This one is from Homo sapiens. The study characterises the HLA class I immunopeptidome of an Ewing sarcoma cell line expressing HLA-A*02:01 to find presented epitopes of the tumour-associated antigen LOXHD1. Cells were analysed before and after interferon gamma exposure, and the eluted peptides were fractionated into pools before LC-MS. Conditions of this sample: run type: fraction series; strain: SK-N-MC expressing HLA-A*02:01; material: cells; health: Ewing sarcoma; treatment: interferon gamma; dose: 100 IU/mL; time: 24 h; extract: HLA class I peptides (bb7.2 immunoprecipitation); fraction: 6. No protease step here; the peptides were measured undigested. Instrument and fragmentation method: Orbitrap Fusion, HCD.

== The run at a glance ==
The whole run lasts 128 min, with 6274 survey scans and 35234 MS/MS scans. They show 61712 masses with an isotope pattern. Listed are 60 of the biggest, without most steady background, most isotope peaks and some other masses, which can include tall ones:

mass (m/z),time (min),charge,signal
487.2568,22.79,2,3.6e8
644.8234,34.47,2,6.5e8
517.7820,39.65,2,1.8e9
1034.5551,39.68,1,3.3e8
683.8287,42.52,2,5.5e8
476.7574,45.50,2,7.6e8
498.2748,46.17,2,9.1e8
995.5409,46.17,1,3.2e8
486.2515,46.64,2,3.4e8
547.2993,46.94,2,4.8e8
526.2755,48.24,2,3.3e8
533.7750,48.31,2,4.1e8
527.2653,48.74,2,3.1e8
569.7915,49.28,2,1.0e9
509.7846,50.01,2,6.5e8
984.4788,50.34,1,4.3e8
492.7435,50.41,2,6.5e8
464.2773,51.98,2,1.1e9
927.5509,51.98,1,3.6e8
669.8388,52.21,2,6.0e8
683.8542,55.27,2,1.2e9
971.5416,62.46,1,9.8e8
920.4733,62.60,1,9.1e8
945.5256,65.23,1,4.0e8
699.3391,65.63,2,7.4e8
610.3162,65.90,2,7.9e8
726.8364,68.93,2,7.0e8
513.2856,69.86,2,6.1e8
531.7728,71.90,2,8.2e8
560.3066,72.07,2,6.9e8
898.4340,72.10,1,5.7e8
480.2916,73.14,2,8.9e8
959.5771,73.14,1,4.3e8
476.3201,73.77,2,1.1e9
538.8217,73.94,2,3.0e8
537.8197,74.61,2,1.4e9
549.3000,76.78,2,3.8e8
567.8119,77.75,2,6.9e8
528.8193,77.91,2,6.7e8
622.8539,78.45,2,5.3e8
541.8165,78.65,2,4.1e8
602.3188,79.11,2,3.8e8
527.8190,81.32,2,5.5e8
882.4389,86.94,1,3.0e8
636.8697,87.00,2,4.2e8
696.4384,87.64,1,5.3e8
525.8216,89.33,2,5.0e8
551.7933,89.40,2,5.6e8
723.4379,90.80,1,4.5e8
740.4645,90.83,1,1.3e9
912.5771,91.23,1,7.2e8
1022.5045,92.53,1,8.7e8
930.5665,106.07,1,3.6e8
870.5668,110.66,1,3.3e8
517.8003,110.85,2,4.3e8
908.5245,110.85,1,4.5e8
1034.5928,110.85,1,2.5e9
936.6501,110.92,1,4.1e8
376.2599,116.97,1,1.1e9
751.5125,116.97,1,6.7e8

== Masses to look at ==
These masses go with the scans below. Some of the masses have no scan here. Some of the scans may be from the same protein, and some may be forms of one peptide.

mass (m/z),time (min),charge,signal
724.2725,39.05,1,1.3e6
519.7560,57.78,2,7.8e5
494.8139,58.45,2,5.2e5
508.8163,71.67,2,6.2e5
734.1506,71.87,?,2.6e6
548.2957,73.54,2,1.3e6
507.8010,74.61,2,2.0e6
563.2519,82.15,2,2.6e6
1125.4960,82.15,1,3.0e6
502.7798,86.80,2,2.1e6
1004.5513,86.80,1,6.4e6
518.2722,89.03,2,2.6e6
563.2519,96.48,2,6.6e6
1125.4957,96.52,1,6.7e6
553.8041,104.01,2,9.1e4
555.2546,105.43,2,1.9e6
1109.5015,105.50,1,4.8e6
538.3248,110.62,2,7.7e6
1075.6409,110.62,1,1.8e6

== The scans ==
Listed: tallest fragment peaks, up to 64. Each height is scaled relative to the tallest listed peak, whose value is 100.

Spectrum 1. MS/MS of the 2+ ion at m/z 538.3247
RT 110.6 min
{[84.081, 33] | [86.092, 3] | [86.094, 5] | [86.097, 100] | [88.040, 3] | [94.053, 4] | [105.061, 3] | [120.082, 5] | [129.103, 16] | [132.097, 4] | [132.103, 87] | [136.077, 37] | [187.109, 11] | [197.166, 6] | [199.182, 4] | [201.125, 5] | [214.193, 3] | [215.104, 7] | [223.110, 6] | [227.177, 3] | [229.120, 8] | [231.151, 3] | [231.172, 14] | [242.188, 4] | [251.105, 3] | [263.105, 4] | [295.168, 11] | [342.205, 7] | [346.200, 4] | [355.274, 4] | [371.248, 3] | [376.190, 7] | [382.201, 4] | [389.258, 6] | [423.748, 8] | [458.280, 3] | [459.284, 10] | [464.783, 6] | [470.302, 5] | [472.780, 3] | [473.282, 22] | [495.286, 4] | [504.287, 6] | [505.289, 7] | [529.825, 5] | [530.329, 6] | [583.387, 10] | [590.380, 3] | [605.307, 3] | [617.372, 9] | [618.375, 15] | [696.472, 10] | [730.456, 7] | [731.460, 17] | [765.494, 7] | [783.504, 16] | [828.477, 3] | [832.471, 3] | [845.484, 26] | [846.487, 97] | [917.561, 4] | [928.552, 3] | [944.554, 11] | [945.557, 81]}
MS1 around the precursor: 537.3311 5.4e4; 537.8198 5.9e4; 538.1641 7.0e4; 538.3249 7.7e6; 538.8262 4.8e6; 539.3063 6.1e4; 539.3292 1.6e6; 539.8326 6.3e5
Possible identities:
- KLFDLLDVL, 99%
Fragment ions:
- K-NH3 immonium, 84.081
- L/I immonium, 86.097
- D immonium, 88.040
- F immonium, 120.082
- y1, 132.103
- a2, 214.193
- y2, 231.172
- b2, 242.188
- internal DLL, 342.205
- y3, 346.200
- b3-H2O, 371.248
- internal LFD, 376.190
- b3, 389.258
- y4, 459.284
- b8²⁺, 472.780
- b4, 504.287
- b5, 617.372
- b6, 730.456
- b7, 845.484
- b8, 944.554

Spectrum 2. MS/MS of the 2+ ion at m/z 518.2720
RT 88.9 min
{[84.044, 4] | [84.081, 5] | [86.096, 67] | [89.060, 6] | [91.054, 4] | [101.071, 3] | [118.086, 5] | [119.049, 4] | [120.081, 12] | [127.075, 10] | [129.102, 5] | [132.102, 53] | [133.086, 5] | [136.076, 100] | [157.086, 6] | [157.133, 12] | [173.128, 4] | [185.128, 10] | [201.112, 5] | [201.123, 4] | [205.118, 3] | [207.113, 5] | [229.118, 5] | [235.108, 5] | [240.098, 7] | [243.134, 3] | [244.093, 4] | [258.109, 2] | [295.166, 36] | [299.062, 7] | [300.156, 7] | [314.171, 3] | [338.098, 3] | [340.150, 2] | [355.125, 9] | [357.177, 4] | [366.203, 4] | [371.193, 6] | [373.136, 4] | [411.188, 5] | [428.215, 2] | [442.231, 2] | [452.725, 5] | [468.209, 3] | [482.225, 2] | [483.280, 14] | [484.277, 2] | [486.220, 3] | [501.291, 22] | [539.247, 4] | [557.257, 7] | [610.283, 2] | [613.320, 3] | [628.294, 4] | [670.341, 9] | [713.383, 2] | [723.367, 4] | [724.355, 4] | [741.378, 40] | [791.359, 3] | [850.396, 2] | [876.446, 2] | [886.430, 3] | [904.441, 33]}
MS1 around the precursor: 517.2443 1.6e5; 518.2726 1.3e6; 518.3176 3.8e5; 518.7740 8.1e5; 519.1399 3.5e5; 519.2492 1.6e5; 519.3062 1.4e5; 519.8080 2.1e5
Possible identities:
- ALEQDLAYL, 99%
Fragment ions:
- E-H2O immonium, 84.044
- L/I immonium, 86.096
- Q immonium, 101.071
- y1, 132.102
- Y immonium, 136.076
- a2, 157.133
- b2, 185.128
- internal DL-CO, 201.123
- internal AY-CO, 207.113
- internal DL, 229.118
- internal AY, 235.108
- internal EQ-H2O, 240.098
- internal LE, 243.134
- internal QD, 244.093
- internal EQ, 258.109
- y2, 295.166
- internal DLA, 300.156
- b3, 314.171
- internal EQD-H2O, 355.125
- internal QDL, 357.177
- y3, 366.203
- internal LEQ, 371.193
- internal EQD, 373.136
- internal QDLA, 428.215
- b4, 442.231
- internal LEQD, 486.220
- b5-H2O, 539.247
- b5, 557.257
- b6, 670.341
- a7, 713.383
- b7-H2O, 723.367
- b7-NH3, 724.355
- b7, 741.378
- a8, 876.446
- b8-H2O, 886.430
- b8, 904.441

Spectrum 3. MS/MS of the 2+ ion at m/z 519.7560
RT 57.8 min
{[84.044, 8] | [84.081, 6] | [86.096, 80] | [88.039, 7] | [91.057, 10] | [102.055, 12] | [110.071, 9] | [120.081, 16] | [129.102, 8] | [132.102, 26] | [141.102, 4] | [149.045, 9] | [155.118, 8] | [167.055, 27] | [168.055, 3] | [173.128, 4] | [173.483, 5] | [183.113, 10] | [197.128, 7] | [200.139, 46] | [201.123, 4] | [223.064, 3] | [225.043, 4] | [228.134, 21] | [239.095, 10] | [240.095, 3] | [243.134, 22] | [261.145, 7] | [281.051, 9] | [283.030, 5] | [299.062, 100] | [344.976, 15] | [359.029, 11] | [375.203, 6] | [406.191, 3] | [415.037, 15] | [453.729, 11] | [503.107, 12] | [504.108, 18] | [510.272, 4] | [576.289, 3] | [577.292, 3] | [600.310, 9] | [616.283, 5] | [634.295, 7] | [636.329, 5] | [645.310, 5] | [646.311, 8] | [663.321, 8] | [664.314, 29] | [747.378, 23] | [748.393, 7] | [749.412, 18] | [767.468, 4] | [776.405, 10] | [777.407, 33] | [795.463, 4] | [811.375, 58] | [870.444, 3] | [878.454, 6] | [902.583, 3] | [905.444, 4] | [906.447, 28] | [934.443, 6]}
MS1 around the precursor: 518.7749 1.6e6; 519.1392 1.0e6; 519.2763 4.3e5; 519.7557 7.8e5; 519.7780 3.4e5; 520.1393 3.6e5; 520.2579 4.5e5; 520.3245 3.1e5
Possible identities:
- NLFGRGM[Oxidation]DI, 30%
- none of these, 70%
Fragment ions:
- L/I immonium, 86.096
- D immonium, 88.039
- F immonium, 120.081
- y1, 132.102
- a2, 200.139
- b2, 228.134
- b3, 375.203
- y7²⁺, 406.191
- y8-H2O²⁺, 453.729
- y6-CH4SO, 600.310
- y6, 664.314
- y7-CH4SO, 747.378
- y7, 811.375
- y8-H2O, 906.447

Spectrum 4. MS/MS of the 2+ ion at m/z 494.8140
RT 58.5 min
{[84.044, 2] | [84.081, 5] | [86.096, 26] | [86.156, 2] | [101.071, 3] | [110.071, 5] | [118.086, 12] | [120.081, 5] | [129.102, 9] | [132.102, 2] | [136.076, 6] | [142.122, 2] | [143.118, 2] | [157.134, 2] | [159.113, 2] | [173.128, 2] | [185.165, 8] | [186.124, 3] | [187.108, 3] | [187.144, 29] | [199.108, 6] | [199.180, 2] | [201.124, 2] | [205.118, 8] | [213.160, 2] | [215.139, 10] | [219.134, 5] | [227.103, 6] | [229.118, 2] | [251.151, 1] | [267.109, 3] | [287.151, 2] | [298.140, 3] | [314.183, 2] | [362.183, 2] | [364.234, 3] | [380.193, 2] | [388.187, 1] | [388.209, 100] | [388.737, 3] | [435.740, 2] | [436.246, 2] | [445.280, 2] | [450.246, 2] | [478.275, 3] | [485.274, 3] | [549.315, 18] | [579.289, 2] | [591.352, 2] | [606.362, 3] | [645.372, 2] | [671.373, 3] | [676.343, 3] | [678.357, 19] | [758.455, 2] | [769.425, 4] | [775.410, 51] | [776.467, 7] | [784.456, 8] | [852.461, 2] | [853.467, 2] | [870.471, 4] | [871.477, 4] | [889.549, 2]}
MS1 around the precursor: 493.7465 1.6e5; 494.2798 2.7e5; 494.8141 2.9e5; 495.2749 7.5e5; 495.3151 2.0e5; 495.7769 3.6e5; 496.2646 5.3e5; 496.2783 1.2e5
Possible identities: none found

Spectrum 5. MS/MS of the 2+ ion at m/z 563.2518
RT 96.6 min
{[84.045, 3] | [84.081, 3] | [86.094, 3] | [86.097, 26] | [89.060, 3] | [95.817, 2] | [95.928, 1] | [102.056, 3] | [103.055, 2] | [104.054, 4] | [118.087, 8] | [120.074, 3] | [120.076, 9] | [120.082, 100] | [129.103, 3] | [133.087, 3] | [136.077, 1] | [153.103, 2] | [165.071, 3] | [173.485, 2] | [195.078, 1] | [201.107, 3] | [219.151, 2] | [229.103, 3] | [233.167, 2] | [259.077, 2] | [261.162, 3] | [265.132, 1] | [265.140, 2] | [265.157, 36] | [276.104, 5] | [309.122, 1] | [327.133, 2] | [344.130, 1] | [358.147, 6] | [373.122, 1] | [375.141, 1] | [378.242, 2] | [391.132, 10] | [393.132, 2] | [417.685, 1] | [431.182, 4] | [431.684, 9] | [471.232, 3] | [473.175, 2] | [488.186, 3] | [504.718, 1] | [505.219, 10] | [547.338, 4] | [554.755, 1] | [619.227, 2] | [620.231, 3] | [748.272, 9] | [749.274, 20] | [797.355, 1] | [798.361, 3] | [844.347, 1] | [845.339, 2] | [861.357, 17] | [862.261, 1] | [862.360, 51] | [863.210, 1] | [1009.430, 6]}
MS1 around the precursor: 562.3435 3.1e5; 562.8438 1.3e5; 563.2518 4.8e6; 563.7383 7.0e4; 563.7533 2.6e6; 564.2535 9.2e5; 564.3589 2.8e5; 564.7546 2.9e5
Possible identities:
- M[Oxidation]QDPMEIFV, 99%
Fragment ions:
- E-H2O immonium, 84.045
- L/I immonium, 86.097
- E immonium, 102.056
- M immonium, 104.054
- y1, 118.087
- F immonium, 120.082
- internal PM-CO, 201.107
- internal PM, 229.103
- internal IF-CO, 233.167
- b2-NH3, 259.077
- internal IF, 261.162
- y2, 265.157
- b2, 276.104
- b3-CH4SO, 327.133
- internal DPM, 344.130
- internal PME, 358.147
- b3-H2O, 373.122
- y3, 378.242
- b3, 391.132
- internal PMEI, 471.232
- internal DPME, 473.175
- b4, 488.186
- b5, 619.227
- b6, 748.272
- b7-CH4SO, 797.355
- b7, 861.357

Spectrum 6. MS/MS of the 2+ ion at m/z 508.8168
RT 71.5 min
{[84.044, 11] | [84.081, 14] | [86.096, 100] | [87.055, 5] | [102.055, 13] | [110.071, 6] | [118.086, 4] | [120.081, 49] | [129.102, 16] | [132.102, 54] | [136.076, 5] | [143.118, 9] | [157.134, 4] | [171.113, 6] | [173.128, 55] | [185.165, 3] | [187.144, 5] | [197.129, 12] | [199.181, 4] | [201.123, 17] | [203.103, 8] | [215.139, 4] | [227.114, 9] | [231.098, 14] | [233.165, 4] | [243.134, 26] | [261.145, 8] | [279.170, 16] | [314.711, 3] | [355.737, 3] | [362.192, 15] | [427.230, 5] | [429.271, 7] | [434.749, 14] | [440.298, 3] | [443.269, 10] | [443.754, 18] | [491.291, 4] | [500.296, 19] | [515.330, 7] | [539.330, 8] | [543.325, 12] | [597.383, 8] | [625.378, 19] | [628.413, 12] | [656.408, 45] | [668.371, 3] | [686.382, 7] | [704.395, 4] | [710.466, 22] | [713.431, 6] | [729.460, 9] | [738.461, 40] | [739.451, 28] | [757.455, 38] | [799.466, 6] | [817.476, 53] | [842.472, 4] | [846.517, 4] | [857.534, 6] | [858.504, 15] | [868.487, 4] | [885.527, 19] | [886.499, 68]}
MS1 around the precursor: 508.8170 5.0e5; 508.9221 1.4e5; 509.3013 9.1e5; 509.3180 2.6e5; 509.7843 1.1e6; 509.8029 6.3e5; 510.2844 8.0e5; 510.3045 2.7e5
Possible identities:
- AVLRGQIFI, 75%
- none of these, 25%
Fragment ions:
- Q-NH3 immonium, 84.044
- L/I immonium, 86.096
- F immonium, 120.081
- y1, 132.102
- a2, 143.118
- b2, 171.113
- y2, 279.170
- b4, 440.298
- b8²⁺, 443.269
- a6, 597.383
- b6, 625.378
- a7, 710.466
- b7, 738.461
- y7, 846.517
- a8, 857.534
- b8, 885.527

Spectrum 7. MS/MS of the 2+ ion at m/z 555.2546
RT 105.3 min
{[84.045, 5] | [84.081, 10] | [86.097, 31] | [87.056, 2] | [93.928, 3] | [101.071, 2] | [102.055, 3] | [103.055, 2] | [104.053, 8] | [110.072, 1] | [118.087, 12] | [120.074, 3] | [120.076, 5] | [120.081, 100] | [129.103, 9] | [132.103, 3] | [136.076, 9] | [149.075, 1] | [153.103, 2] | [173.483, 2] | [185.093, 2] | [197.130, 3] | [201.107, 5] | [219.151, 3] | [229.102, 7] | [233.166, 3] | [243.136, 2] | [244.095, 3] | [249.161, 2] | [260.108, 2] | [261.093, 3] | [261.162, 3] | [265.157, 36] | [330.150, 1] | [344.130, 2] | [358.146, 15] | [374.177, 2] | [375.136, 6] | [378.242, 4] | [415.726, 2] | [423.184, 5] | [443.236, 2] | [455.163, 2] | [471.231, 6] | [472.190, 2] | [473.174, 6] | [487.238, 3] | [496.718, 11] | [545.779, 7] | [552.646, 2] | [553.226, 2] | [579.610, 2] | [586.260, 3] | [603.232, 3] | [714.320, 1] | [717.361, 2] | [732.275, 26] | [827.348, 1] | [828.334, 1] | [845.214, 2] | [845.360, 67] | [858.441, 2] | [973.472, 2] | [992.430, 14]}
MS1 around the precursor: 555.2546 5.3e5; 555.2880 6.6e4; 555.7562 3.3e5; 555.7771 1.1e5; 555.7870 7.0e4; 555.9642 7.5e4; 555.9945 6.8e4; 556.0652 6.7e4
Against scan 5, this peptide measures about 15.99 Da lighter. The peaks in common include scan 5's y1, y2 and y3. Shifted by that mass: that scan's b2 to 260.108, b3 to 375.136, b4 to 472.190, b5 to 603.232, b6 to 732.275.
Possible identities:
- MQDPMEIFV, 99%
Fragment ions:
- E-H2O immonium, 84.045
- L/I immonium, 86.097
- Q immonium, 101.071
- E immonium, 102.055
- M immonium, 104.053
- y1, 118.087
- F immonium, 120.081
- internal PM-CO, 201.107
- internal PM, 229.102
- internal IF-CO, 233.166
- internal EI, 243.136
- internal QD, 244.095
- b2, 260.108
- internal ME, 261.093
- internal IF, 261.162
- y2, 265.157
- internal DPM, 344.130
- internal PME, 358.146
- internal MEI, 374.177
- b3, 375.136
- y3, 378.242
- b4-NH3, 455.163
- internal PMEI, 471.231
- b4, 472.190
- internal DPME, 473.174
- b5, 603.232
- b6, 732.275
- b7-H2O, 827.348
- b7-NH3, 828.334
- b7, 845.360
- b8, 992.430

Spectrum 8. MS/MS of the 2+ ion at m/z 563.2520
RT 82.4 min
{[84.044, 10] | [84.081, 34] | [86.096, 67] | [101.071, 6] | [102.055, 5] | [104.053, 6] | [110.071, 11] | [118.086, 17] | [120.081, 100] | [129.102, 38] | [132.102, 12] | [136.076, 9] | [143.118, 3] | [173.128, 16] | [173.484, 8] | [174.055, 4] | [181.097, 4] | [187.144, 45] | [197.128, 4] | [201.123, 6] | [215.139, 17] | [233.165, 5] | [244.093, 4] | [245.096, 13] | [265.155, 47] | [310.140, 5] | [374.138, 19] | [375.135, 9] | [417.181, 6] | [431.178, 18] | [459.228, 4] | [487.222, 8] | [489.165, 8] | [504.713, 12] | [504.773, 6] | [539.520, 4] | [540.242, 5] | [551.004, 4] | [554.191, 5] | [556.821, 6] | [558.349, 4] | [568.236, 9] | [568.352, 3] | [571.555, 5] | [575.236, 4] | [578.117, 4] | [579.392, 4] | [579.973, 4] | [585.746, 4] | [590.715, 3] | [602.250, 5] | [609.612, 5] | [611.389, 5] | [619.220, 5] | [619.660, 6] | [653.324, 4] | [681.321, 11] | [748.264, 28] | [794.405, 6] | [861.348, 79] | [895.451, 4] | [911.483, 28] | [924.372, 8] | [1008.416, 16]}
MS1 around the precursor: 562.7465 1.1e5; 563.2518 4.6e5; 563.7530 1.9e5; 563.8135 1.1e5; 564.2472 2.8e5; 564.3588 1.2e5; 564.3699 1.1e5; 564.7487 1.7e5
The same precursor as scan 5, but 14 min earlier. A modification may sit on another residue here, which would move the fragments between the two sites. The peaks in common include that scan's b5, b6, b7, y1 and y2.
Possible identities:
- MQDPM[Oxidation]EIFV, 95%
Fragment ions:
- E-H2O immonium, 84.044
- L/I immonium, 86.096
- Q immonium, 101.071
- E immonium, 102.055
- M immonium, 104.053
- y1, 118.086
- F immonium, 120.081
- internal QD, 244.093
- internal PM[Oxidation], 245.096
- y2, 265.155
- internal PM[Oxidation]E, 374.138
- b3, 375.135
- internal PM[Oxidation]EI, 487.222
- internal DPM[Oxidation]E, 489.165
- b5, 619.220
- b6, 748.264
- b7, 861.348
- b8, 1008.416

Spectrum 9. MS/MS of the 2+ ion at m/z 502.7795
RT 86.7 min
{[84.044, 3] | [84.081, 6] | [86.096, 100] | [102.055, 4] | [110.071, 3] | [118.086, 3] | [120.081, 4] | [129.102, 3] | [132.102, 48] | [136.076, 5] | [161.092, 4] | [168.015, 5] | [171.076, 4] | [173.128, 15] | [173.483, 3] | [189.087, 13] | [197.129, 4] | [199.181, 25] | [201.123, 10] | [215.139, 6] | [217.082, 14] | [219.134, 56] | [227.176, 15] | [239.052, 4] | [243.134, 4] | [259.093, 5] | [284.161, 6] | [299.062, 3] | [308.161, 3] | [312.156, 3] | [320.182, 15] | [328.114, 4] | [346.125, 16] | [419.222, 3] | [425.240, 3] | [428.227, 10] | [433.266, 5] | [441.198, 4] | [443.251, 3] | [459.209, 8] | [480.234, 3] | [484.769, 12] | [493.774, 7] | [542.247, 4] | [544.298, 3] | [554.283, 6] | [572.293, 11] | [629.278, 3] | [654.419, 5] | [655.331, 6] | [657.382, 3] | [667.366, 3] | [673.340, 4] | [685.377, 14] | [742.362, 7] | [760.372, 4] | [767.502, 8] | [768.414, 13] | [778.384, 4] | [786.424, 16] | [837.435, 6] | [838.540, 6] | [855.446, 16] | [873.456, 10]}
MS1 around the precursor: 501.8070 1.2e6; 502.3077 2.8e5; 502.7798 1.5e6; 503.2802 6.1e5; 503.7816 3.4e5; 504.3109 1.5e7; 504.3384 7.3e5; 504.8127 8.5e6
Possible identities:
- LLSEELTSL, 99%
Fragment ions:
- E-H2O immonium, 84.044
- L/I immonium, 86.096
- E immonium, 102.055
- y1, 132.102
- internal TS-CO, 161.092
- internal TS-H2O, 171.076
- internal TS, 189.087
- internal LT-H2O, 197.129
- a2, 199.181
- y2-H2O, 201.123
- internal LT, 215.139
- internal SE, 217.082
- y2, 219.134
- b2, 227.176
- internal EL, 243.134
- internal EE, 259.093
- y3, 320.182
- internal SEE-H2O, 328.114
- internal SEE, 346.125
- b4-H2O, 425.240
- y4, 433.266
- b4, 443.251
- internal LSEE, 459.209
- parent-H2O²⁺, 493.774
- y5-H2O, 544.298
- b5-H2O, 554.283
- b5, 572.293
- a6, 657.382
- b6-H2O, 667.366
- y6-H2O, 673.340
- b6, 685.377
- y7-H2O, 760.372
- b7-H2O, 768.414
- y7, 778.384
- b7, 786.424
- b8-H2O, 855.446
- b8, 873.456

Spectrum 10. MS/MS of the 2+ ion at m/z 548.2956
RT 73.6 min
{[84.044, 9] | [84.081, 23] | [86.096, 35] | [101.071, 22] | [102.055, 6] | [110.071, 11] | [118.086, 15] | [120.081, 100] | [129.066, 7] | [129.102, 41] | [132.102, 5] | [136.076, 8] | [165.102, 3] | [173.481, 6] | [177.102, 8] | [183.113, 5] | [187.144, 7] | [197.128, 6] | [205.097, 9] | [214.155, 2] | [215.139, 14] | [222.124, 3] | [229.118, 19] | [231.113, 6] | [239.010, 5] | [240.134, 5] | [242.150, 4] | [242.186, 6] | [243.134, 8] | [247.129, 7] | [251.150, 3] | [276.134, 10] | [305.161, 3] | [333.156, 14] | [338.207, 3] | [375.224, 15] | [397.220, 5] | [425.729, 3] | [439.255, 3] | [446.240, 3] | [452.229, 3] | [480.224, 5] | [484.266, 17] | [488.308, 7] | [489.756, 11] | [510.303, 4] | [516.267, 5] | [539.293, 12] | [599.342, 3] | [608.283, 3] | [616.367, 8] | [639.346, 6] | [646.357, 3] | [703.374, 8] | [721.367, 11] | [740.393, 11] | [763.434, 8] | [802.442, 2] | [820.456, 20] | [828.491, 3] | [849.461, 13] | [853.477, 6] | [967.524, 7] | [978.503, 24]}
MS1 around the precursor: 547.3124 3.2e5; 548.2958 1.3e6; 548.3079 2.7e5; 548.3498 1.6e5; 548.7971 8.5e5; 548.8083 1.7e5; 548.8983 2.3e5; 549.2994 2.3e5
Possible identities:
- GAFGFQLKEV, 99%
Fragment ions:
- E-H2O immonium, 84.044
- K-NH3 immonium, 84.081
- L/I immonium, 86.096
- a2, 101.071
- E immonium, 102.055
- y1, 118.086
- F immonium, 120.081
- b2, 129.066
- internal FG-CO, 177.102
- internal FG, 205.097
- internal QL-CO, 214.155
- y2-H2O, 229.118
- internal QL, 242.150
- internal LK, 242.186
- y2, 247.129
- b3, 276.134
- a4, 305.161
- b4, 333.156
- y3, 375.224
- internal GFQL, 446.240
- a5, 452.229
- b5, 480.224
- y8²⁺, 484.266
- y4, 488.308
- b9²⁺, 489.756
- parent-H2O²⁺, 539.293
- y5-NH3, 599.342
- b6, 608.283
- y5, 616.367
- b7, 721.367
- y6, 763.434
- y7-H2O, 802.442
- y7, 820.456
- b8, 849.461
- y8, 967.524
- b9, 978.503
Probably co-isolated: ELLTELHQL [z=2] - y1 132.102, b2 243.134, y3 397.220, y4 510.303, y5 639.346, y6 740.393, y7 853.477

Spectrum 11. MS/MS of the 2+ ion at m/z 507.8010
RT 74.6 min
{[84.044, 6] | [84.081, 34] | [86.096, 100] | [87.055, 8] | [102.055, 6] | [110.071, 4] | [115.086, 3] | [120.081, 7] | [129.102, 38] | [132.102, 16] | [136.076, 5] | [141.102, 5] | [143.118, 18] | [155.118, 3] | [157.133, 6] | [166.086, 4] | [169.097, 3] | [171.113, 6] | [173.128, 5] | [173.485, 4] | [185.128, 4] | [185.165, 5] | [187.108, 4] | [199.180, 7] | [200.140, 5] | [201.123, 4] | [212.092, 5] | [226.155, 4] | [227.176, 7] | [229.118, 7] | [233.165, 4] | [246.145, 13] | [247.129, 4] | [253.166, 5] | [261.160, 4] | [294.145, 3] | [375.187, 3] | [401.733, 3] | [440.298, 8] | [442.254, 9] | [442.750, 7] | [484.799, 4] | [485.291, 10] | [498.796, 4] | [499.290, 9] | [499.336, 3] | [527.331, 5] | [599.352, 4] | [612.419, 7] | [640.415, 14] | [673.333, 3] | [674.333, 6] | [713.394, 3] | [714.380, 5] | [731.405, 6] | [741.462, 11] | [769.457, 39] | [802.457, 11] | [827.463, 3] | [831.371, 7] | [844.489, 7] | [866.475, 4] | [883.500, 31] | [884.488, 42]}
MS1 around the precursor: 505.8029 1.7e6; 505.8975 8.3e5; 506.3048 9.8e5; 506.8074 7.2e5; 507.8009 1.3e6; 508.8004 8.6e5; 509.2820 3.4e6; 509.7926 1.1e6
Possible identities:
- GLIRSLENI, 99%
Fragment ions:
- E-H2O immonium, 84.044
- L/I immonium, 86.096
- N immonium, 87.055
- E immonium, 102.055
- y1, 132.102
- a2, 143.118
- b2, 171.113
- internal SL-CO, 173.128
- internal LI-CO, 199.180
- internal SL, 201.123
- internal LI, 227.176
- y2-NH3, 229.118
- y2, 246.145
- y3, 375.187
- b4, 440.298
- b8²⁺, 442.254
- parent-H2O²⁺, 498.796
- parent-NH3²⁺, 499.290
- a5, 499.336
- b5, 527.331
- a6, 612.419
- b6, 640.415
- y6-H2O, 713.394
- y6-NH3, 714.380
- y6, 731.405
- a7, 741.462
- b7, 769.457
- y7-NH3, 827.463
- y7, 844.489
- b8-NH3, 866.475
- b8, 883.500

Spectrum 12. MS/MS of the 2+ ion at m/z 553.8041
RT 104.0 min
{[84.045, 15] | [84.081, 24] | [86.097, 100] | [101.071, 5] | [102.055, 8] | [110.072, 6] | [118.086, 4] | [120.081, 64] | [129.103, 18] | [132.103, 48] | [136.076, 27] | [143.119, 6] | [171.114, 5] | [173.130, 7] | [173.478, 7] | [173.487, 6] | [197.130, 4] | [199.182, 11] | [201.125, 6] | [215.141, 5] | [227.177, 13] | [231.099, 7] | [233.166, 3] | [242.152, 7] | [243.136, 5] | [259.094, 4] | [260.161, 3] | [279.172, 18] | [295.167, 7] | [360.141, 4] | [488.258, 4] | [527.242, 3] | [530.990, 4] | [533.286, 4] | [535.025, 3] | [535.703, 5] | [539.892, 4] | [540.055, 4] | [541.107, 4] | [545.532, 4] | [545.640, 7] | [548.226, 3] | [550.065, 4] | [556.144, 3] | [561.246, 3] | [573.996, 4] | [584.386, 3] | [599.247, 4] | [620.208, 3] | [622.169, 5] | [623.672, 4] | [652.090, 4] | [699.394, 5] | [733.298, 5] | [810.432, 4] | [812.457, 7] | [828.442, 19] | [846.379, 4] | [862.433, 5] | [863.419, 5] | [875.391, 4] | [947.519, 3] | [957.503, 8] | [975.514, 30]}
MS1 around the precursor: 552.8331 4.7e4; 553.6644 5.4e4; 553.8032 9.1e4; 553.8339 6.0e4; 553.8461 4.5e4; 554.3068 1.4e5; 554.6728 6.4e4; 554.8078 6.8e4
Possible identities:
- LLLTEEEFL, 99%
Fragment ions:
- E-H2O immonium, 84.045
- L/I immonium, 86.097
- E immonium, 102.055
- F immonium, 120.081
- y1, 132.103
- internal LT-H2O, 197.130
- a2, 199.182
- internal LT, 215.141
- b2, 227.177
- internal TE, 231.099
- internal EE, 259.094
- y2, 279.172
- internal TEE, 360.141
- b6, 699.394
- b7-H2O, 810.432
- b7, 828.442
- y7-H2O, 862.433
- a8, 947.519
- b8-H2O, 957.503
- b8, 975.514

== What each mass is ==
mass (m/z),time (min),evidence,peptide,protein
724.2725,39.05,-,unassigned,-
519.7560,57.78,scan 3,NLFGRGM[Oxidation]DI (only a guess),"DDX39B (or a close relative), if the peptide is right"
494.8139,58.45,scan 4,unassigned,-
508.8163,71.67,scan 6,AVLRGQIFI (uncertain),"GGCX, if the peptide is right"
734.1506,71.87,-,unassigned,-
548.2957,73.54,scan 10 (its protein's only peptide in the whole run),GAFGFQLKEV,BPNT1 (rests on one peptide)
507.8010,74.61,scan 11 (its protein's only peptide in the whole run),GLIRSLENI,KIF14 (rests on one peptide)
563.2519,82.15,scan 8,MQDPM[Oxidation]EIFV,DDX39B
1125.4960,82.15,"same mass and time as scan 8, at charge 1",MQDPM[Oxidation]EIFV,DDX39B
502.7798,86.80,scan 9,LLSEELTSL,GGCX
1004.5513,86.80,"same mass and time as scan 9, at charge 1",LLSEELTSL,GGCX
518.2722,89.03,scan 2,ALEQDLAYL,GGCX
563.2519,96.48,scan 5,M[Oxidation]QDPMEIFV,DDX39B
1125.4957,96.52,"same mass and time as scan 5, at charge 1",M[Oxidation]QDPMEIFV,DDX39B
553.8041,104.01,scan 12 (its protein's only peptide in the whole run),LLLTEEEFL,SDF4 (rests on one peptide)
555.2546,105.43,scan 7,MQDPMEIFV,DDX39B
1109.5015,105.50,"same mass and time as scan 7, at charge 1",MQDPMEIFV,DDX39B
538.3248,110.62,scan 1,KLFDLLDVL,DDX39B (or a close relative)
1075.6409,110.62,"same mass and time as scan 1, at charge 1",KLFDLLDVL,DDX39B (or a close relative)

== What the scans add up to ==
- Scans 1, 5, 7 and 8: 2 peptides of Spliceosome RNA helicase DDX39B (DDX39B, Q13838). These scans cover residues 243-251 and 277-285 of its 428 residues. 1 of the peptides could also come from a close relative. Scan 3 may belong here too.
- Scans 2 and 9: 2 peptides of Vitamin K-dependent gamma-carboxylase (GGCX, P38435). These scans cover residues 244-252 and 610-618 of its 758 residues. Scan 6 may belong here too.